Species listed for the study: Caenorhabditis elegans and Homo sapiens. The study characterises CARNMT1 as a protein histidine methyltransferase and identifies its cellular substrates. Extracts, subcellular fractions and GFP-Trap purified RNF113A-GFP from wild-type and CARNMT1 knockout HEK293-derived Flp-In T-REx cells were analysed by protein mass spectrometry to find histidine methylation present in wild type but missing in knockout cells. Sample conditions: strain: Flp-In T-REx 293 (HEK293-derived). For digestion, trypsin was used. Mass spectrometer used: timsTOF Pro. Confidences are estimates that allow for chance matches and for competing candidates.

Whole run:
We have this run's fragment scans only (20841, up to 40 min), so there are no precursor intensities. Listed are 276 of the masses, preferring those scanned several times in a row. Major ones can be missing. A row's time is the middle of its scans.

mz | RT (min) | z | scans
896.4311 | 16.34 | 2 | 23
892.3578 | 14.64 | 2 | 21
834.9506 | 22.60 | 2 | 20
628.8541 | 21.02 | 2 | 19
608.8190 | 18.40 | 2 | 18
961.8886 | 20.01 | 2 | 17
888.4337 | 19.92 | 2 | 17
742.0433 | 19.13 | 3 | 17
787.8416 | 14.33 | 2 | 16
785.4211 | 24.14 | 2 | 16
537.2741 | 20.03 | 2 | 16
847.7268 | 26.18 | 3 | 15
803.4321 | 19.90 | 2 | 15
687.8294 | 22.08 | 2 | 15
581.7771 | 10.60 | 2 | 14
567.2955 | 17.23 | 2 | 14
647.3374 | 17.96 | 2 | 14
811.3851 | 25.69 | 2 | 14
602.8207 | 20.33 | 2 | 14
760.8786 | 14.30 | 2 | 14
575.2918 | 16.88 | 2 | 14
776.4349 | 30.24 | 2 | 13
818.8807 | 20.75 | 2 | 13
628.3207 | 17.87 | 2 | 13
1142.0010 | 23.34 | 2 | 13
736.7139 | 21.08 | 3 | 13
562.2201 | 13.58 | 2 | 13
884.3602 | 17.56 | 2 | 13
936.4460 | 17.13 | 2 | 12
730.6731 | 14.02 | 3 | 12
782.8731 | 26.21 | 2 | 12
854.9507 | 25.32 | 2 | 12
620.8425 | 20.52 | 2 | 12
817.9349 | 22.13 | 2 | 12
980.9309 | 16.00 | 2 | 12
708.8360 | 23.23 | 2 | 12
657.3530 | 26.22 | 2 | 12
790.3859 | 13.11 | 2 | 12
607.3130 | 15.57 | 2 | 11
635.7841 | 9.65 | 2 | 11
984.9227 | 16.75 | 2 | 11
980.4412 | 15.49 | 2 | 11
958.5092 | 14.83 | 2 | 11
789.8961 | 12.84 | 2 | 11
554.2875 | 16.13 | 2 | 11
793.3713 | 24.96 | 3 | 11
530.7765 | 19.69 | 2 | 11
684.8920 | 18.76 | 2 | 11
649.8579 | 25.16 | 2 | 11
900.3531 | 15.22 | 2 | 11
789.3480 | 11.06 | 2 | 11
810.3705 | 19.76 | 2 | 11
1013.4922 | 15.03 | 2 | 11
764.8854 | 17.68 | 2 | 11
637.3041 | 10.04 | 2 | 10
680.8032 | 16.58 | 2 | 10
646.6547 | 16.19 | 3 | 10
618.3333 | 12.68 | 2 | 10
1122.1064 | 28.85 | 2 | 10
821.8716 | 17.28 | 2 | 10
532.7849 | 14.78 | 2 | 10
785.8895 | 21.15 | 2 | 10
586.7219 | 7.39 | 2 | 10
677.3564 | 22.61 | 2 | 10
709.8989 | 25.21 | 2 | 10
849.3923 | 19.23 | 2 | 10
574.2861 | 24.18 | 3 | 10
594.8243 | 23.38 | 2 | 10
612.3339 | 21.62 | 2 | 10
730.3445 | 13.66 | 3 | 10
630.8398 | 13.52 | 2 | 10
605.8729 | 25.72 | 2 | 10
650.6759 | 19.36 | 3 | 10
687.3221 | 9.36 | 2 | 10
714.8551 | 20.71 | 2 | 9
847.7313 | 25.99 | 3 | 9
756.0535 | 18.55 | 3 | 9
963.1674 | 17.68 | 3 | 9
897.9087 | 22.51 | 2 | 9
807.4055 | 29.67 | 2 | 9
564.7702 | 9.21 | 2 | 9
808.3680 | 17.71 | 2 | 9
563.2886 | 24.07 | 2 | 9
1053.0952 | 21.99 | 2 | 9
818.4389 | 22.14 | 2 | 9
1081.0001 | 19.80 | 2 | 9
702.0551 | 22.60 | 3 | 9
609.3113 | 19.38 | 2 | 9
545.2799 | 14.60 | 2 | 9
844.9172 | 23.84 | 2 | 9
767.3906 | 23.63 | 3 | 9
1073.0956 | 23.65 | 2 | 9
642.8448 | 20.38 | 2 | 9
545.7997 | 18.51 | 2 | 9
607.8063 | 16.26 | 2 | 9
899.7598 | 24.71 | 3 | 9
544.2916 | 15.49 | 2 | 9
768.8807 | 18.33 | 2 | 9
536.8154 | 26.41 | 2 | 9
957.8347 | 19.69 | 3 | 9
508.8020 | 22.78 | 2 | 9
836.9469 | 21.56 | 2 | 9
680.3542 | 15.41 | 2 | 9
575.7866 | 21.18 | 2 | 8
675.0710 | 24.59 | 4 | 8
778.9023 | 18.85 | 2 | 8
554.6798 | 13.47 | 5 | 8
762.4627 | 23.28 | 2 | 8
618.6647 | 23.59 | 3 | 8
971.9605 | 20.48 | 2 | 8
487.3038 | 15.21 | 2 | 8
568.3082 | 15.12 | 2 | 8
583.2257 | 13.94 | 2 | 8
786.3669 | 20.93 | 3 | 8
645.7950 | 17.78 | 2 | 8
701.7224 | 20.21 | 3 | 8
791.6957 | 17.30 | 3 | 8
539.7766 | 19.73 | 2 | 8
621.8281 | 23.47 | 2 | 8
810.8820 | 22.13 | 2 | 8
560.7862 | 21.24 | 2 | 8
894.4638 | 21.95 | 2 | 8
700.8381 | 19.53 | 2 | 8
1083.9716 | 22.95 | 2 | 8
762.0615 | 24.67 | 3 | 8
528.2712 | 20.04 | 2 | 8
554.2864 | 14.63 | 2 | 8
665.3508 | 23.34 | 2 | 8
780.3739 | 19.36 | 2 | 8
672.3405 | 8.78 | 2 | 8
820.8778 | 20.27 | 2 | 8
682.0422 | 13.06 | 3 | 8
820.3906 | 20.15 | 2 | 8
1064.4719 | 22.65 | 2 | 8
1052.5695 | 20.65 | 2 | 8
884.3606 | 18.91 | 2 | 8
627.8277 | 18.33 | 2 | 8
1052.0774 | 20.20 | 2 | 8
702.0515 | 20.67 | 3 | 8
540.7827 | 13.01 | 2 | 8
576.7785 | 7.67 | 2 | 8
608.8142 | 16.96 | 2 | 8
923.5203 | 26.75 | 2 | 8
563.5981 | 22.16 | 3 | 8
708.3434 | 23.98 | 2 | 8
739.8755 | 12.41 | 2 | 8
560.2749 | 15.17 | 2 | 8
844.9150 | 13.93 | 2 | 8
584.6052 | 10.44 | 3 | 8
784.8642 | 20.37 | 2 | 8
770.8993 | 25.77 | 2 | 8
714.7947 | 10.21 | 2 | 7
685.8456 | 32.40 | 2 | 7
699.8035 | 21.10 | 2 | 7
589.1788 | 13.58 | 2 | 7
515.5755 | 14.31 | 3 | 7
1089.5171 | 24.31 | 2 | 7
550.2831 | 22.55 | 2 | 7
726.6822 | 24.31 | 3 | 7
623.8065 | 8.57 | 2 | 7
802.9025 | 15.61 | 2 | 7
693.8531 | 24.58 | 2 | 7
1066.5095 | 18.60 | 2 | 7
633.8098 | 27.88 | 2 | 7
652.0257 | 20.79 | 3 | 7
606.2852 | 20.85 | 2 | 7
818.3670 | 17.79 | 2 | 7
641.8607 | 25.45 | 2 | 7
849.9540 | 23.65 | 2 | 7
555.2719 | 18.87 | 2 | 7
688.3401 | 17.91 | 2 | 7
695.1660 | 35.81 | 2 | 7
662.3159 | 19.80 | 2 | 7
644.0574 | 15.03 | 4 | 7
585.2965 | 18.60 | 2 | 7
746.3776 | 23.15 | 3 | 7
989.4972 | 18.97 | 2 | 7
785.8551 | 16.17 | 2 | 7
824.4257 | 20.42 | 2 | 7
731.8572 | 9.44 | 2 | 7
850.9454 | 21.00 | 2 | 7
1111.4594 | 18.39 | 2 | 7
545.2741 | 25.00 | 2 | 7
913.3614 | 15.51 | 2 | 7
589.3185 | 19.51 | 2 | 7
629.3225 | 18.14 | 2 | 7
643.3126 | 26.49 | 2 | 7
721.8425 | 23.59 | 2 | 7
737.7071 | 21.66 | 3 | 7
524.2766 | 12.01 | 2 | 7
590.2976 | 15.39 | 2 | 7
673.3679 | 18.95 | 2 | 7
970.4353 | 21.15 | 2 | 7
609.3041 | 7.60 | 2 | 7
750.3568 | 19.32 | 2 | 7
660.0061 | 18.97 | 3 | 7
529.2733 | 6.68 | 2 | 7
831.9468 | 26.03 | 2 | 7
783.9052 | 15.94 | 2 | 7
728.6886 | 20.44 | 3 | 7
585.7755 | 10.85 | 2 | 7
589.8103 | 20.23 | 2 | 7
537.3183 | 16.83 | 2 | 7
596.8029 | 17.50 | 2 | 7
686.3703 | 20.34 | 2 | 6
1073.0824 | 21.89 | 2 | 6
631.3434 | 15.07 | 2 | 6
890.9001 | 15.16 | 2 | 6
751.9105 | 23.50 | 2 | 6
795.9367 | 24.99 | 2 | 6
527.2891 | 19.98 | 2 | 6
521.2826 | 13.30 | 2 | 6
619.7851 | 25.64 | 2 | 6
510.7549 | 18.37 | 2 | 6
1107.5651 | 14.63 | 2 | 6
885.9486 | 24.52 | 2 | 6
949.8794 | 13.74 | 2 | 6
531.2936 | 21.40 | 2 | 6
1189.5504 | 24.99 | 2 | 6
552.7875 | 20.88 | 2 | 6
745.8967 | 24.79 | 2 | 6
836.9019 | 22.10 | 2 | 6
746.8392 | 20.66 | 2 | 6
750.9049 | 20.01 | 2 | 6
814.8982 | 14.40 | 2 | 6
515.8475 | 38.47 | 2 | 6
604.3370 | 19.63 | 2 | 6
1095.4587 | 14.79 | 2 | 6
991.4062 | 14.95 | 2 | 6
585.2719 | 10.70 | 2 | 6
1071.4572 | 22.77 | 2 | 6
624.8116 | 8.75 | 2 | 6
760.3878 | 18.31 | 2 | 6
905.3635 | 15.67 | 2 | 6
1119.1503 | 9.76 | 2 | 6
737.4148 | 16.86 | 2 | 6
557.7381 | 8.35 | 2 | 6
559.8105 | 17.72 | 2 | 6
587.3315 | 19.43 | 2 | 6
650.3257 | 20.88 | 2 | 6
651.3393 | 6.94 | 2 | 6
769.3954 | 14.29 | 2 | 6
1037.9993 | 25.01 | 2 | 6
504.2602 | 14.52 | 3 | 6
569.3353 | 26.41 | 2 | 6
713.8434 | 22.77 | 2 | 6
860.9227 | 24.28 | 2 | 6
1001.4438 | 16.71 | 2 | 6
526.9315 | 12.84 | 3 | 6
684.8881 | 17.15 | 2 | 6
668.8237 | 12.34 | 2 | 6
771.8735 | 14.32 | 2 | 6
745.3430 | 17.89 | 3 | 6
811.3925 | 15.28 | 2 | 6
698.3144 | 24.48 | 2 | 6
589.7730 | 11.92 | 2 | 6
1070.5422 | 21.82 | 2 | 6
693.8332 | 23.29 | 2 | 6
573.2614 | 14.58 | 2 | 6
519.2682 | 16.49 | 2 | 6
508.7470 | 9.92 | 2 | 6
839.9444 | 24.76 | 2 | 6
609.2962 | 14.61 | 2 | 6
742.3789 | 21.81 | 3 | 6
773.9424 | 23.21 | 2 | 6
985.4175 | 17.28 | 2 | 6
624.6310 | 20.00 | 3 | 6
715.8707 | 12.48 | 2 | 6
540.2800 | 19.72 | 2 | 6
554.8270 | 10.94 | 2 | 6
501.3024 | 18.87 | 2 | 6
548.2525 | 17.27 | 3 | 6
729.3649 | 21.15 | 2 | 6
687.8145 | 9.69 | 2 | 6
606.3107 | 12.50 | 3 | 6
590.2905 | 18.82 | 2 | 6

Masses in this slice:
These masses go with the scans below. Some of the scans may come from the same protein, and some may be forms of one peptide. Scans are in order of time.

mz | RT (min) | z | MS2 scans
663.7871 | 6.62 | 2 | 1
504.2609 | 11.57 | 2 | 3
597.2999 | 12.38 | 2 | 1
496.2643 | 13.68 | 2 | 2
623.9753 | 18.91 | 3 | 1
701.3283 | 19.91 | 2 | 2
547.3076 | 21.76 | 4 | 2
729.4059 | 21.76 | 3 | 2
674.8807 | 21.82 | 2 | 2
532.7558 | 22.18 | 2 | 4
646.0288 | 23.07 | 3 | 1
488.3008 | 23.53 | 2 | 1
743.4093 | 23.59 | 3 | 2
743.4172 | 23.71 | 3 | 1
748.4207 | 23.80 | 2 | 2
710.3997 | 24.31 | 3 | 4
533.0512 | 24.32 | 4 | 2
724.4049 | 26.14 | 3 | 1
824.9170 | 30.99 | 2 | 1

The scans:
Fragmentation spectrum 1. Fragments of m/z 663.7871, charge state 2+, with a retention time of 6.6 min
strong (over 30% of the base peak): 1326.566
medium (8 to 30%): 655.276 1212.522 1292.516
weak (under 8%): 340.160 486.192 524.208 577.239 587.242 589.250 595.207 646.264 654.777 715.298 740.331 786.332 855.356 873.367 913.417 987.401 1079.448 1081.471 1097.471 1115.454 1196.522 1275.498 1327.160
Peptide call: NPQNSAQTADGSH
Conf.: high
Not ruled out: none
Source protein: a variant or close relative of Splicing factor U2AF 35 kDa subunit (U2AF1, Q01081, Homo sapiens)
Fragment assignments: [(340.160, "b3"), (486.192, "y5"), (524.208, "b5-NH3"), (587.242, "y6"), (654.777, "p-H2O^2+"), (655.276, "p-NH3^2+"), (715.298, "y7"), (740.331, "b7"), (786.332, "y8"), (855.356, "y9-H2O"), (873.367, "y9"), (987.401, "y10"), (1097.471, "y11-H2O"), (1115.454, "y11"), (1212.522, "y12"), (1326.566, "p")]

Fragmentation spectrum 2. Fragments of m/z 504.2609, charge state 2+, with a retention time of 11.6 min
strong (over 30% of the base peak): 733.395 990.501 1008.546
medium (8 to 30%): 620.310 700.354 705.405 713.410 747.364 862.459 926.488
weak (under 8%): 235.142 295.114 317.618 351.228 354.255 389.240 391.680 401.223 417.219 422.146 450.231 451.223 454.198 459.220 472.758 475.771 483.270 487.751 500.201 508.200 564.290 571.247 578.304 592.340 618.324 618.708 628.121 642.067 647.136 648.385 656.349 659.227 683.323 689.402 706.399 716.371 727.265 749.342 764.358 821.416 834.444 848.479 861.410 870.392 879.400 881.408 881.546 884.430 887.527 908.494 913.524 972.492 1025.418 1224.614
Peptide call: M(ox)FGFHKPK
Conf.: fairly high
Not ruled out: none
Source protein: SIN3-HDAC complex-associated factor (SINHCAF, Q9NP50, Homo sapiens)
Fragment assignments: [(295.114, "b2"), (700.354, "b6-CH4SO"), (713.410, "y6"), (764.358, "b6"), (861.410, "b7")]

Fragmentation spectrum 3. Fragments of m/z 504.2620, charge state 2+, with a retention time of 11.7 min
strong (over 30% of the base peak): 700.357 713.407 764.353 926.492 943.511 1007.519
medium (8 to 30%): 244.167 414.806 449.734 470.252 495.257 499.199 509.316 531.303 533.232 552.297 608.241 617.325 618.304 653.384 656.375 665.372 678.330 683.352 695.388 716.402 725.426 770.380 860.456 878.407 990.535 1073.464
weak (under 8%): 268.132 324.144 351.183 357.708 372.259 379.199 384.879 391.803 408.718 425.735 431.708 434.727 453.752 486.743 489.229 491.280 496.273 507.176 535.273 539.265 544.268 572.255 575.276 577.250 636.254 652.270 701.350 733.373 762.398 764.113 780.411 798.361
Peptide call: M(ox)FGFHKPK
Conf.: high
Not ruled out: none
Source protein: SIN3-HDAC complex-associated factor (SINHCAF, Q9NP50, Homo sapiens)
Fragment assignments: [(244.167, "y2"), (372.259, "y3"), (470.252, "int GFHK"), (495.257, "p-H2O^2+"), (499.199, "b4"), (509.316, "y4"), (572.255, "b5-CH4SO"), (636.254, "b5"), (700.357, "b6-CH4SO"), (713.407, "y6"), (764.353, "b6")]

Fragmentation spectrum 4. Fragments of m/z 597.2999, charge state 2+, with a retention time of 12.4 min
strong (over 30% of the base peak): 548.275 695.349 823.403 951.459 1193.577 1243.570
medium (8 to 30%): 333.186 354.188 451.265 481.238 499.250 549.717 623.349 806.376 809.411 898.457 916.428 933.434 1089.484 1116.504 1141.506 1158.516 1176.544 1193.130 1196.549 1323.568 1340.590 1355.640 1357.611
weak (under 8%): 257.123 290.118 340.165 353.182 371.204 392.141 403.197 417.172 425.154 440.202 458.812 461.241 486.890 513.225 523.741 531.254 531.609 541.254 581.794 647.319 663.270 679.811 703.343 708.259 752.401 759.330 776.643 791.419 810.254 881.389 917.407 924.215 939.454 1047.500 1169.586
Peptide call: EIQQFSQGTR
Conf.: high
Not ruled out: none
Source protein: Nucleolus and neural progenitor protein (NEPRO, Q6NW34, Homo sapiens)
Fragment assignments: [(257.123, "int QQ"), (333.186, "y3"), (353.182, "b3-H2O"), (403.197, "y7-H2O^2+"), (461.241, "y4"), (481.238, "b4-H2O"), (499.250, "b4"), (531.254, "y5-NH3"), (548.275, "y5"), (695.349, "y6"), (806.376, "y7-NH3"), (823.403, "y7"), (951.459, "y8"), (1047.500, "y9-NH3"), (1193.577, "p")]

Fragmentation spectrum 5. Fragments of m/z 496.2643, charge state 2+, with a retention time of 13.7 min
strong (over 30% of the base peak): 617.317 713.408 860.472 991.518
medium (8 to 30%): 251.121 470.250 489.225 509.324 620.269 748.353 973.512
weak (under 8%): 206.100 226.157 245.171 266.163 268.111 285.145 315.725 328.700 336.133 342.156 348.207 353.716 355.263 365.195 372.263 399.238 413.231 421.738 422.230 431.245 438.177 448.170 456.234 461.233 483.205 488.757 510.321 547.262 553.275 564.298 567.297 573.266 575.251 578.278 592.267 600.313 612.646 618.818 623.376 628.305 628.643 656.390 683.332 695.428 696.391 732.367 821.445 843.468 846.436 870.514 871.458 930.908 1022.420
Relative to scan 3, the neutral mass is about 16.00 Da lighter. The peaks in common include that scan's y3, y4 and y6. Shifted by that mass: that scan's b4 to 483.205, b5 to 620.269, b6 to 748.353.
Peptide call: MFGFHKPK
Conf.: high
Not ruled out: none
Source protein: SIN3-HDAC complex-associated factor (SINHCAF, Q9NP50, Homo sapiens)
Fragment assignments: [(226.157, "y2-H2O"), (251.121, "a2"), (266.163, "int HK"), (328.700, "y5^2+"), (336.133, "b3"), (342.156, "int GFH"), (372.263, "y3"), (413.231, "int FHK"), (422.230, "y7-NH3^2+"), (470.250, "int GFHK"), (483.205, "b4"), (489.225, "int FGFH"), (509.324, "y4"), (592.267, "a5"), (620.269, "b5"), (656.390, "y5"), (696.391, "y6-NH3"), (713.408, "y6"), (748.353, "b6"), (843.468, "y7-NH3"), (860.472, "y7"), (991.518, "p")]

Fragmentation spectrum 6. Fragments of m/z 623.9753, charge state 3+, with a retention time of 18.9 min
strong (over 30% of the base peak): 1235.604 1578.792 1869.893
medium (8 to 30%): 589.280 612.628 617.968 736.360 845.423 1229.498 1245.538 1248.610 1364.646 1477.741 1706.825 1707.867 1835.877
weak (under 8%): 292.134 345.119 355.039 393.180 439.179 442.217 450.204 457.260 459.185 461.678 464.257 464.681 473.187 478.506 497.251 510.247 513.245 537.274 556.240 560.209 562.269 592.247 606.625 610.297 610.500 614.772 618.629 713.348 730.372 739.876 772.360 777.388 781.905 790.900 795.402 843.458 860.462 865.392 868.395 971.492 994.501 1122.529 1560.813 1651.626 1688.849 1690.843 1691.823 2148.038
Peptide call: YQTLELEKEFHYNR
Conf.: high
Not ruled out: none
Source protein: Homeobox protein Hox-B6 (HOXB6, P17509, Homo sapiens) (or a close relative)
Fragment assignments: [(292.134, "b2"), (393.180, "b3"), (497.251, "y7^2+"), (589.280, "y4"), (617.968, "p-H2O^3+"), (730.372, "b6-H2O"), (736.360, "y5"), (845.423, "y13-NH3^2+"), (865.392, "y6"), (1122.529, "y8"), (1235.604, "y9"), (1364.646, "y10"), (1477.741, "y11"), (1578.792, "y12"), (1688.849, "y13-H2O"), (1706.825, "y13")]

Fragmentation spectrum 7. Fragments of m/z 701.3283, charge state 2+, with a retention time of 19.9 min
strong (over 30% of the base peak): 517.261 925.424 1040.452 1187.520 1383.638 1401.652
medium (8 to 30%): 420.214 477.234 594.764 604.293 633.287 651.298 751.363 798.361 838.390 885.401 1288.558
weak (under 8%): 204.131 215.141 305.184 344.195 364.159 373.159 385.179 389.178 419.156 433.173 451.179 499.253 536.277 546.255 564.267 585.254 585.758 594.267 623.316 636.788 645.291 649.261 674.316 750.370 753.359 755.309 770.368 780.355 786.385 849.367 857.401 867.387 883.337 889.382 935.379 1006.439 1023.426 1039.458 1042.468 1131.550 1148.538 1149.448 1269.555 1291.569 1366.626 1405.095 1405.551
Peptide call: FSELSSSQTSNSK
Conf.: fairly high
Not ruled out: none
Source protein: Adenylate and Guanylate cyclase catalytic domain containing protein (CELE_F59A1.15, Q7YWZ9, Caenorhabditis elegans)
Fragment assignments: [(477.234, "b4"), (546.255, "b5-H2O"), (564.267, "b5"), (633.287, "b6-H2O"), (651.298, "b6"), (751.363, "y7"), (838.390, "y8"), (849.367, "b8-NH3"), (925.424, "y9"), (1401.652, "p")]

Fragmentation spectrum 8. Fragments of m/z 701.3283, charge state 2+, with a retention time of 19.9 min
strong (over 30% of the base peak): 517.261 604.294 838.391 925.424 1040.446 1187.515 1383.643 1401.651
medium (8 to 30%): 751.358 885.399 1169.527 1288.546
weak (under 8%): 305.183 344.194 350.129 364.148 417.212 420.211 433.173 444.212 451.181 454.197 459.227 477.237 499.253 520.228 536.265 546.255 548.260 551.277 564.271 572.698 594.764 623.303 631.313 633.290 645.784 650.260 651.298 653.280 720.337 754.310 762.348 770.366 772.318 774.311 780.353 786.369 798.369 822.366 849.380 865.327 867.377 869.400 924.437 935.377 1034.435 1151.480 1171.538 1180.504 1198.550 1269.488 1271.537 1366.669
Same precursor as scan 7 and at about the same time. The peaks in common include that scan's b4, b5, b6, y7, y8 and y9.
Peptide call: FSELSSSQTSNSK
Conf.: fairly high
Not ruled out: none
Source protein: Adenylate and Guanylate cyclase catalytic domain containing protein (CELE_F59A1.15, Q7YWZ9, Caenorhabditis elegans)
Fragment assignments: [(364.148, "b3"), (417.212, "y4-H2O"), (459.227, "b4-H2O"), (477.237, "b4"), (536.265, "y5"), (546.255, "b5-H2O"), (564.271, "b5"), (623.303, "a6"), (633.290, "b6-H2O"), (651.298, "b6"), (751.358, "y7"), (838.391, "y8"), (925.424, "y9"), (1151.480, "b11-NH3"), (1401.651, "p")]
Probably mixed in: LTFDSSFSPNTGK/2 at m/z 700.84, with y3 305.183, b7 798.369, b8 885.399, y9 924.437

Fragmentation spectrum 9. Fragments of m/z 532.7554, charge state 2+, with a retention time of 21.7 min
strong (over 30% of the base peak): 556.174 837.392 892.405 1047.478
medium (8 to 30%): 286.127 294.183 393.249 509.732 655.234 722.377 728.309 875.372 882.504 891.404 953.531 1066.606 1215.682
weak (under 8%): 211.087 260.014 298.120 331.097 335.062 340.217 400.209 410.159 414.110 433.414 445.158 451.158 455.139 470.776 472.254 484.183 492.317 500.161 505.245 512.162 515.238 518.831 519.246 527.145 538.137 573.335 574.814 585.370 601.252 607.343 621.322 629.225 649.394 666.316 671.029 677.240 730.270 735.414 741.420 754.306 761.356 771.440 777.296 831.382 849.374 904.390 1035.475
Peptide call: no confident match

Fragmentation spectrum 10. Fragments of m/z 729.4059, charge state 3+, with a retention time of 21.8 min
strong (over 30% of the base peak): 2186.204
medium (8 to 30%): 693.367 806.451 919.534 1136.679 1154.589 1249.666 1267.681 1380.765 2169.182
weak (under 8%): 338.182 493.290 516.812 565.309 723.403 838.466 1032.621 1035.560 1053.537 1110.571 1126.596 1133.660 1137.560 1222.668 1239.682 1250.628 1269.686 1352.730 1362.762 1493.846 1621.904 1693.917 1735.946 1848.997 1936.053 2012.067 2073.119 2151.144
Peptide call: LHNKPTFSQTILIQNIYR
Conf.: high
Not ruled out: none
Source protein: a variant or close relative of Splicing factor U2AF 35 kDa subunit (U2AF1, Q01081, Homo sapiens)
Fragment assignments: [(338.182, "y2"), (493.290, "b4"), (516.812, "y8^2+"), (565.309, "y4"), (693.367, "y5"), (723.403, "p-H2O^3+"), (806.451, "y6"), (838.466, "b7"), (919.534, "y7"), (1032.621, "y8"), (1053.537, "b9"), (1126.596, "a10"), (1133.660, "y9"), (1137.560, "b10-NH3"), (1154.589, "b10"), (1239.682, "a11"), (1249.666, "b11-H2O"), (1267.681, "b11"), (1362.762, "b12-H2O"), (1380.765, "b12"), (1493.846, "b13"), (1621.904, "b14"), (1693.917, "y14"), (1735.946, "b15"), (1936.053, "y16"), (2012.067, "b17"), (2073.119, "y17"), (2186.204, "p")]

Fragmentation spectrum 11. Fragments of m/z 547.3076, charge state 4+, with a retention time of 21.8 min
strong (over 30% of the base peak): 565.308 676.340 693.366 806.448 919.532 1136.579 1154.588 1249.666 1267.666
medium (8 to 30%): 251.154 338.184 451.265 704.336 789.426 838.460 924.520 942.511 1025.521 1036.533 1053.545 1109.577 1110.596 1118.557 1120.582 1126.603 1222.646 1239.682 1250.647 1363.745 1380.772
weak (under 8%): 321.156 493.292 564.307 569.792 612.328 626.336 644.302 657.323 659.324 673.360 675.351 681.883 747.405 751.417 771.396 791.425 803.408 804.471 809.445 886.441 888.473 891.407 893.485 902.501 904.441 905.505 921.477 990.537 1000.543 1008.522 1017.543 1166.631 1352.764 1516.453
The same neutral mass as scan 10, at another charge and at about the same time. The peaks in common include that scan's b10, b11, b12, y2, y4, y5, y6 and y7.
Peptide call: LHNKPTFSQTILIQNIYR
Conf.: high
Not ruled out: none
Source protein: a variant or close relative of Splicing factor U2AF 35 kDa subunit (U2AF1, Q01081, Homo sapiens)
Fragment assignments: [(251.154, "b2"), (321.156, "y2-NH3"), (338.184, "y2"), (451.265, "y3"), (493.292, "b4"), (565.308, "y4"), (676.340, "y5-NH3"), (681.883, "b12-H2O^2+"), (693.366, "y5"), (789.426, "y6-NH3"), (806.448, "y6"), (838.460, "b7"), (902.501, "y7-NH3"), (919.532, "y7"), (1036.533, "b9-NH3"), (1053.545, "b9"), (1126.603, "a10"), (1136.579, "b10-H2O"), (1154.588, "b10"), (1239.682, "a11"), (1249.666, "b11-H2O"), (1250.647, "b11-NH3"), (1267.666, "b11"), (1352.764, "a12"), (1363.745, "b12-NH3"), (1380.772, "b12")]

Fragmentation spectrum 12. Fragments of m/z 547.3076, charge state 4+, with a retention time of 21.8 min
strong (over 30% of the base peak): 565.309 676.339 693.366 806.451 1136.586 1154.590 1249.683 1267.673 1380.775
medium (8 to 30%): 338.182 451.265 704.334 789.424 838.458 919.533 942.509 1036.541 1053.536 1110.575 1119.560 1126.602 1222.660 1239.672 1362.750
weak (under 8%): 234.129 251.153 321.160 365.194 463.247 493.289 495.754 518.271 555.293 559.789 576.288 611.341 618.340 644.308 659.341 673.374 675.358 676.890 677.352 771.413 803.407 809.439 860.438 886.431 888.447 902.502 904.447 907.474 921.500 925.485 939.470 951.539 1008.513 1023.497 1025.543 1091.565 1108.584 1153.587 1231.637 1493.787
The same precursor as scan 11 and at about the same time. Shared peaks include that scan's b11, b12, y2, y3, y4, y5, y6 and y7.
Peptide call: LHNKPTFSQTILIQNIYR
Conf.: high
Not ruled out: none
Source protein: a variant or close relative of Splicing factor U2AF 35 kDa subunit (U2AF1, Q01081, Homo sapiens)
Fragment assignments: [(251.153, "b2"), (321.160, "y2-NH3"), (338.182, "y2"), (365.194, "b3"), (451.265, "y3"), (463.247, "b8^2+"), (493.289, "b4"), (518.271, "b9-H2O^2+"), (565.309, "y4"), (673.374, "b6-H2O"), (676.339, "y5-NH3"), (693.366, "y5"), (789.424, "y6-NH3"), (806.451, "y6"), (838.458, "b7"), (902.502, "y7-NH3"), (907.474, "b8-H2O"), (919.533, "y7"), (925.485, "b8"), (1053.536, "b9"), (1126.602, "a10"), (1136.586, "b10-H2O"), (1154.590, "b10"), (1249.683, "b11-H2O"), (1267.673, "b11"), (1362.750, "b12-H2O"), (1380.775, "b12")]

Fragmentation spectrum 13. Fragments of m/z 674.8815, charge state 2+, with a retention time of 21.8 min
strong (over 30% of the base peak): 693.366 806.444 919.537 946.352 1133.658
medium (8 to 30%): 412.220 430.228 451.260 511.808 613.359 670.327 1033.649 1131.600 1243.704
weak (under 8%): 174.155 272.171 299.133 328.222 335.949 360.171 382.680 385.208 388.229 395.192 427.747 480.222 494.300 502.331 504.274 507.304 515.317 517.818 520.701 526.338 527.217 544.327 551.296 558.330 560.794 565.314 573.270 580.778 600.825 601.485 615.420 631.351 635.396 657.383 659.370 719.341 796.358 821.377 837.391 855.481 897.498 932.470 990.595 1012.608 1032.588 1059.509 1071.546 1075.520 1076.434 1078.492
Relative to scan 10, the neutral mass is about 837.45 Da lighter. Shared peaks include that scan's y4, y5, y6, y7 and y9. Shifted by that mass: scan 10's b11 to 430.228 (b4 here).
Peptide call: SQTILIQNIYR
Conf.: high
Not ruled out: none
Source protein: a variant or close relative of Splicing factor U2AF 35 kDa subunit (U2AF1, Q01081, Homo sapiens)
Fragment assignments: [(299.133, "b3-H2O"), (328.222, "int TIL"), (412.220, "b4-H2O"), (430.228, "b4"), (451.260, "y3"), (558.330, "y9-H2O^2+"), (565.314, "y4"), (693.366, "y5"), (806.444, "y6"), (919.537, "y7"), (1133.658, "y9"), (1243.704, "y10-H2O")]

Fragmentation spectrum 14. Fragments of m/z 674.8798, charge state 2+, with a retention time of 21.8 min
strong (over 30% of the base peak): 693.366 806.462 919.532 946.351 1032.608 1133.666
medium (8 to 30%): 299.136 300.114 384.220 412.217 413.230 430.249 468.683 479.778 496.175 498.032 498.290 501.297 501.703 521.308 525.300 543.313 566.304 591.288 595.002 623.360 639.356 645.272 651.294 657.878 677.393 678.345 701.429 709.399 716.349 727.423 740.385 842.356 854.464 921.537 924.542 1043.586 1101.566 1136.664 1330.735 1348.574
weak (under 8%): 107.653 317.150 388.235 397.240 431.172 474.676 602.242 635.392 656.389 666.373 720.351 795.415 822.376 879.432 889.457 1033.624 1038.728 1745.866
The same precursor as scan 13 and at about the same time. Recurring here: that scan's y5, y6, y7 and y9.
Peptide call: SQTILIQNIYR
Conf.: high
Not ruled out: none
Source protein: a variant or close relative of Splicing factor U2AF 35 kDa subunit (U2AF1, Q01081, Homo sapiens)
Fragment assignments: [(299.136, "b3-H2O"), (300.114, "b3-NH3"), (317.150, "b3"), (412.217, "b4-H2O"), (525.300, "b5-H2O"), (543.313, "b5"), (656.389, "b6"), (666.373, "p-NH3^2+"), (693.366, "y5"), (806.462, "y6"), (919.532, "y7"), (1032.608, "y8"), (1133.666, "y9")]

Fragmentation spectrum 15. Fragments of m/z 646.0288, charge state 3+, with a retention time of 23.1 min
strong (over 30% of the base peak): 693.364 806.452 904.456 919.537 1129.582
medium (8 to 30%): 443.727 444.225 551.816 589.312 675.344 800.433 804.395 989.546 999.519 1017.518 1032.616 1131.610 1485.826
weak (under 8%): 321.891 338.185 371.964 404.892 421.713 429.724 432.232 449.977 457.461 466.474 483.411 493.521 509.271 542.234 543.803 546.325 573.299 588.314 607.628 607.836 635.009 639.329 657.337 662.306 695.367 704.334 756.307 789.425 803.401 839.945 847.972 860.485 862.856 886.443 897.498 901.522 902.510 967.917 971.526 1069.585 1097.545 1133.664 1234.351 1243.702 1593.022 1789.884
Against scan 10, this peptide measures about 250.13 Da lighter. Recurring here: scan 10's y2, y5, y6, y7, y8 and y9. Moved by the same mass: that scan's b9 to 803.401 (b7 here), b10 to 904.456 (b8 here), b13 to 1243.702 (b11 here), b15 to 1485.826 (b13 here).
Peptide call: NKPTFSQTILIQNIYR
Conf.: high
Not ruled out: none
Source protein: a variant or close relative of Splicing factor U2AF 35 kDa subunit (U2AF1, Q01081, Homo sapiens)
Fragment assignments: [(338.185, "y2"), (443.727, "b8-H2O^2+"), (509.271, "b9^2+"), (588.314, "b5"), (657.337, "b6-H2O"), (675.344, "b6"), (693.364, "y5"), (789.425, "y6-NH3"), (803.401, "b7"), (806.452, "y6"), (886.443, "b8-H2O"), (902.510, "y7-NH3"), (904.456, "b8"), (919.537, "y7"), (999.519, "b9-H2O"), (1032.616, "y8"), (1133.664, "y9"), (1243.702, "b11"), (1485.826, "b13")]

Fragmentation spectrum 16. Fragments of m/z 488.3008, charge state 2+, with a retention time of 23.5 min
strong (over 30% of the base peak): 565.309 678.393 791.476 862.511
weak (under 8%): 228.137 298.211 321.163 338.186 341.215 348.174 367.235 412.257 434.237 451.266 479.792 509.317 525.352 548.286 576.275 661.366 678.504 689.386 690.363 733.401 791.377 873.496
Peptide call: IALLNIYR
Conf.: high
Not ruled out: none
Source protein: Splicing factor U2AF 35 kDa subunit (U2AF1, Q01081, Homo sapiens)
Fragment assignments: [(298.211, "b3"), (338.186, "y2"), (412.257, "int ALLN"), (434.237, "y3-NH3"), (451.266, "y3"), (479.792, "p-NH3^2+"), (548.286, "y4-NH3"), (565.309, "y4"), (661.366, "y5-NH3"), (678.393, "y5"), (791.476, "y6"), (862.511, "y7")]

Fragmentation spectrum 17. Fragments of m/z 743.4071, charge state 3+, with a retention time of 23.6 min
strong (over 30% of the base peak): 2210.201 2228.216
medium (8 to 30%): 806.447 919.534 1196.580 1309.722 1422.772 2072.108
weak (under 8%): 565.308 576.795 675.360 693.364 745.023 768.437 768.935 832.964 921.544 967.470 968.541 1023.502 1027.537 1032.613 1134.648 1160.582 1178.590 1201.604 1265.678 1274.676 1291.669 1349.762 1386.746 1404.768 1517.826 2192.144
Peptide call: (ac)-LHNKPTFSQTILIQNIYR
Conf.: very low
Not ruled out: none
Source protein: a variant or close relative of Splicing factor U2AF 35 kDa subunit (U2AF1, Q01081, Homo sapiens), if the peptide is right
Fragment assignments: [(565.308, "y4"), (693.364, "y5"), (768.437, "b13^2+"), (806.447, "y6"), (919.534, "y7"), (968.541, "y16^2+"), (1027.537, "b17^2+"), (1032.613, "y8"), (1178.590, "b10-H2O"), (1291.669, "b11-H2O"), (1404.768, "b12-H2O"), (1422.772, "b12"), (1517.826, "b13-H2O"), (2228.216, "p")]

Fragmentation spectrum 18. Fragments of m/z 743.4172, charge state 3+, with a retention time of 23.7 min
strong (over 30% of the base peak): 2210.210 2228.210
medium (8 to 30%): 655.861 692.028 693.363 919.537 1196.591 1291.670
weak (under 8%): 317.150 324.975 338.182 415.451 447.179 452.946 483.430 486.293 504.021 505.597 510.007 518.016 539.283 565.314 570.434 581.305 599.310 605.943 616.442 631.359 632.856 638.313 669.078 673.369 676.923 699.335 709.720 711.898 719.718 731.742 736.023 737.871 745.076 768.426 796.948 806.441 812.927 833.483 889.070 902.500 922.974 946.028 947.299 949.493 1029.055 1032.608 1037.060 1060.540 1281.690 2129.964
Peptide call: (ac)-LHNKPTFSQTILIQNIYR
Conf.: very low
Not ruled out: none
Source protein: a variant or close relative of Splicing factor U2AF 35 kDa subunit (U2AF1, Q01081, Homo sapiens), if the peptide is right
Fragment assignments: [(338.182, "y2"), (539.283, "b9-H2O^2+"), (565.314, "y4"), (631.359, "y10^2+"), (693.363, "y5"), (711.898, "b12^2+"), (768.426, "b13^2+"), (806.441, "y6"), (902.500, "y7-NH3"), (919.537, "y7"), (946.028, "b16^2+"), (949.493, "b8-H2O"), (1032.608, "y8"), (1037.060, "y17^2+"), (1196.591, "b10"), (1291.670, "b11-H2O"), (2228.210, "p")]

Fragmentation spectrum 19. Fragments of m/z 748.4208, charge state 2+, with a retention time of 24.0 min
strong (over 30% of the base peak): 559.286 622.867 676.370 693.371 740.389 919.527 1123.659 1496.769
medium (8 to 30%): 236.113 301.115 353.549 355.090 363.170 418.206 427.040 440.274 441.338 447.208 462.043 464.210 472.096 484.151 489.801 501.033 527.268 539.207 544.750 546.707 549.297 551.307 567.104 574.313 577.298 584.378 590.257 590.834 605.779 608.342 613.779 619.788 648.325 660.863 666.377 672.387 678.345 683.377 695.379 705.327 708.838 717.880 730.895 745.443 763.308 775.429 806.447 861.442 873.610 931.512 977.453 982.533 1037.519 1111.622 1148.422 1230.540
Against scan 13, this peptide measures about 147.08 Da heavier. Recurring here: that scan's y5, y6 and y7. Moved by the same mass: scan 13's b4 to 577.298 (b5 here).
Peptide call: FSQTILIQNIYR
Conf.: high
Not ruled out: none
Source protein: a variant or close relative of Splicing factor U2AF 35 kDa subunit (U2AF1, Q01081, Homo sapiens)
Fragment assignments: [(363.170, "b3"), (464.210, "b4"), (549.297, "a5"), (559.286, "b5-H2O"), (577.298, "b5"), (666.377, "y11-NH3^2+"), (693.371, "y5"), (806.447, "y6"), (919.527, "y7"), (931.512, "b8")]

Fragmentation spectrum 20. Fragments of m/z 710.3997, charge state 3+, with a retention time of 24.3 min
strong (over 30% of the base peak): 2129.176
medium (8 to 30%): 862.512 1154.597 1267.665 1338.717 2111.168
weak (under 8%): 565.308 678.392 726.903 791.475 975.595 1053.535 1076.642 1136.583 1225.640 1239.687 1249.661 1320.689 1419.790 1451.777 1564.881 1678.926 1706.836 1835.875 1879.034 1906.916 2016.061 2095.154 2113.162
Relative to scan 16, the neutral mass is about 1153.59 Da heavier. Shared peaks include that scan's y4, y5, y6 and y7.
Peptide call: LHNKPTFSQTIALLNIYR
Conf.: fairly high
Not ruled out: none
Source protein: Splicing factor U2AF 35 kDa subunit (U2AF1, Q01081, Homo sapiens)
Fragment assignments: [(565.308, "y4"), (678.392, "y5"), (791.475, "y6"), (862.512, "y7"), (975.595, "y8"), (1053.535, "b9"), (1076.642, "y9"), (1136.583, "b10-H2O"), (1154.597, "b10"), (1239.687, "a11"), (1249.661, "b11-H2O"), (1267.665, "b11"), (1320.689, "b12-H2O"), (1338.717, "b12"), (1564.881, "b14"), (1678.926, "b15"), (1879.034, "y16"), (2129.176, "p")]

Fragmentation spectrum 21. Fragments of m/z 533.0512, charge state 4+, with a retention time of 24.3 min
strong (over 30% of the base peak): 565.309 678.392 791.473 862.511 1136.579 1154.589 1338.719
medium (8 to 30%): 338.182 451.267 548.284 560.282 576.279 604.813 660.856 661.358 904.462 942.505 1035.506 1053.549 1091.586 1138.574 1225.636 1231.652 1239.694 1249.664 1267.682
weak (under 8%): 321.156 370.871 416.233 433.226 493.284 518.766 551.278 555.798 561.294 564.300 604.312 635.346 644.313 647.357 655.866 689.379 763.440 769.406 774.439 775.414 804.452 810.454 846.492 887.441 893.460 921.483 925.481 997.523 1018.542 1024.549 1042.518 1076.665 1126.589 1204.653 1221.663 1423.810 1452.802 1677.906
The same neutral mass as scan 20, at another charge and at about the same time. Shared peaks include that scan's b10, b11, b12, y4, y5, y6, y7 and y9.
Peptide call: LHNKPTFSQTIALLNIYR
Conf.: high
Not ruled out: none
Source protein: Splicing factor U2AF 35 kDa subunit (U2AF1, Q01081, Homo sapiens)
Fragment assignments: [(321.156, "y2-NH3"), (338.182, "y2"), (451.267, "y3"), (493.284, "b4"), (518.766, "b9-NH3^2+"), (548.284, "y4-NH3"), (565.309, "y4"), (660.856, "b12-H2O^2+"), (661.358, "y5-NH3"), (678.392, "y5"), (774.439, "y6-NH3"), (791.473, "y6"), (810.454, "y14-NH3^2+"), (862.511, "y7"), (925.481, "b8"), (1053.549, "b9"), (1076.665, "y9"), (1136.579, "b10-H2O"), (1154.589, "b10"), (1249.664, "b11-H2O"), (1267.682, "b11"), (1338.719, "b12")]

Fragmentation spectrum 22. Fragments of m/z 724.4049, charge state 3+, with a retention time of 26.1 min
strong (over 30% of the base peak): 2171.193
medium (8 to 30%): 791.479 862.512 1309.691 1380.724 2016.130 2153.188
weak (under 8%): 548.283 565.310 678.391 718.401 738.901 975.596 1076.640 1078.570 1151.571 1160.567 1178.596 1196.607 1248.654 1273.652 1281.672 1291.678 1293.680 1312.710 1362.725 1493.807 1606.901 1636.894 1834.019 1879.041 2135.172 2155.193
Against scan 20, this peptide measures about 42.02 Da heavier. Recurring here: that scan's y4, y5, y6, y7, y8, y9 and y16. Moved by the same mass: that scan's b10 to 1196.607, b11 to 1309.691, b12 to 1380.724, b14 to 1606.901.
Peptide call: (ac)-LHNKPTFSQTIALLNIYR
Conf.: fairly high
Not ruled out: none
Source protein: Splicing factor U2AF 35 kDa subunit (U2AF1, Q01081, Homo sapiens)
Fragment assignments: [(548.283, "b9^2+"), (565.310, "y4"), (678.391, "y5"), (718.401, "p-H2O^3+"), (738.901, "b13-NH3^2+"), (791.479, "y6"), (862.512, "y7"), (975.596, "y8"), (1076.640, "y9"), (1178.596, "b10-H2O"), (1196.607, "b10"), (1291.678, "b11-H2O"), (1309.691, "b11"), (1362.725, "b12-H2O"), (1380.724, "b12"), (1493.807, "b13"), (1606.901, "b14"), (1636.894, "y14"), (1834.019, "b16"), (1879.041, "y16"), (2171.193, "p")]

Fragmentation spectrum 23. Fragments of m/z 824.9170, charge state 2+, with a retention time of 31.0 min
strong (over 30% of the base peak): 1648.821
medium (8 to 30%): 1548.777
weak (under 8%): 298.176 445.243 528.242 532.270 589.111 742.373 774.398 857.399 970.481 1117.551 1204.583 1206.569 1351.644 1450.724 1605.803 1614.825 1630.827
Peptide call: TPVFSFLDLTYW(diox)K
Conf.: fairly high
Not ruled out: none
Source protein: SIN3-HDAC complex-associated factor (SINHCAF, Q9NP50, Homo sapiens)
Fragment assignments: [(298.176, "b3"), (445.243, "b4"), (528.242, "y3"), (532.270, "b5"), (742.373, "y5"), (774.398, "y12^2+"), (857.399, "y6"), (970.481, "y7"), (1117.551, "y8"), (1204.583, "y9"), (1351.644, "y10"), (1450.724, "y11"), (1648.821, "p")]

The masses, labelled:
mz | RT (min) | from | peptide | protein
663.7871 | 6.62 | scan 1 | NPQNSAQTADGSH | a variant or close relative of U2AF1
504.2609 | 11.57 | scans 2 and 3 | M(ox)FGFHKPK | SINHCAF
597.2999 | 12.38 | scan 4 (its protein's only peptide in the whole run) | EIQQFSQGTR | NEPRO (rests on one peptide)
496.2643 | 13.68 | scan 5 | MFGFHKPK | SINHCAF
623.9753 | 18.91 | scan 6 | YQTLELEKEFHYNR | HOXB6 (or a close relative)
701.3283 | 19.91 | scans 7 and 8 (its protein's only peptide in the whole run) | FSELSSSQTSNSK | Adenylate and Guanylate cyclase catalytic domain containing protein (Q7YWZ9) (rests on one peptide)
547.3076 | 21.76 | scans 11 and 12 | LHNKPTFSQTILIQNIYR | a variant or close relative of U2AF1
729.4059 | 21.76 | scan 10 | LHNKPTFSQTILIQNIYR | a variant or close relative of U2AF1
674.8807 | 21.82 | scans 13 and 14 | SQTILIQNIYR | a variant or close relative of U2AF1
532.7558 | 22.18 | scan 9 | not assigned | -
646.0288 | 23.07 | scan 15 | NKPTFSQTILIQNIYR | a variant or close relative of U2AF1
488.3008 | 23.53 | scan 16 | IALLNIYR | U2AF1
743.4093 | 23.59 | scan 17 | (ac)-LHNKPTFSQTILIQNIYR (only a guess) | a variant or close relative of U2AF1, if the peptide is right
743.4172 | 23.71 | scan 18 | (ac)-LHNKPTFSQTILIQNIYR (only a guess) | a variant or close relative of U2AF1, if the peptide is right
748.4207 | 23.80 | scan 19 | FSQTILIQNIYR | a variant or close relative of U2AF1
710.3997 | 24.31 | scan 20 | LHNKPTFSQTIALLNIYR | U2AF1
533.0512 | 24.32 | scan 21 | LHNKPTFSQTIALLNIYR | U2AF1
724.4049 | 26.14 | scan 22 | (ac)-LHNKPTFSQTIALLNIYR | U2AF1
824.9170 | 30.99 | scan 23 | TPVFSFLDLTYW(diox)K | SINHCAF

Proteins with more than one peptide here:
- Scans 1, 10, 11, 12, 13, 14, 15, 16, 19, 20, 21 and 22: 7 peptides of Splicing factor U2AF 35 kDa subunit (U2AF1, Q01081, Homo sapiens) or of its close relatives. Scans 17 and 18 may belong here too.
- Scans 2, 3, 5 and 23: 2 peptides of SIN3-HDAC complex-associated factor (SINHCAF, Q9NP50, Homo sapiens). These scans cover residues 1-8 and 156-168 of its 221 residues.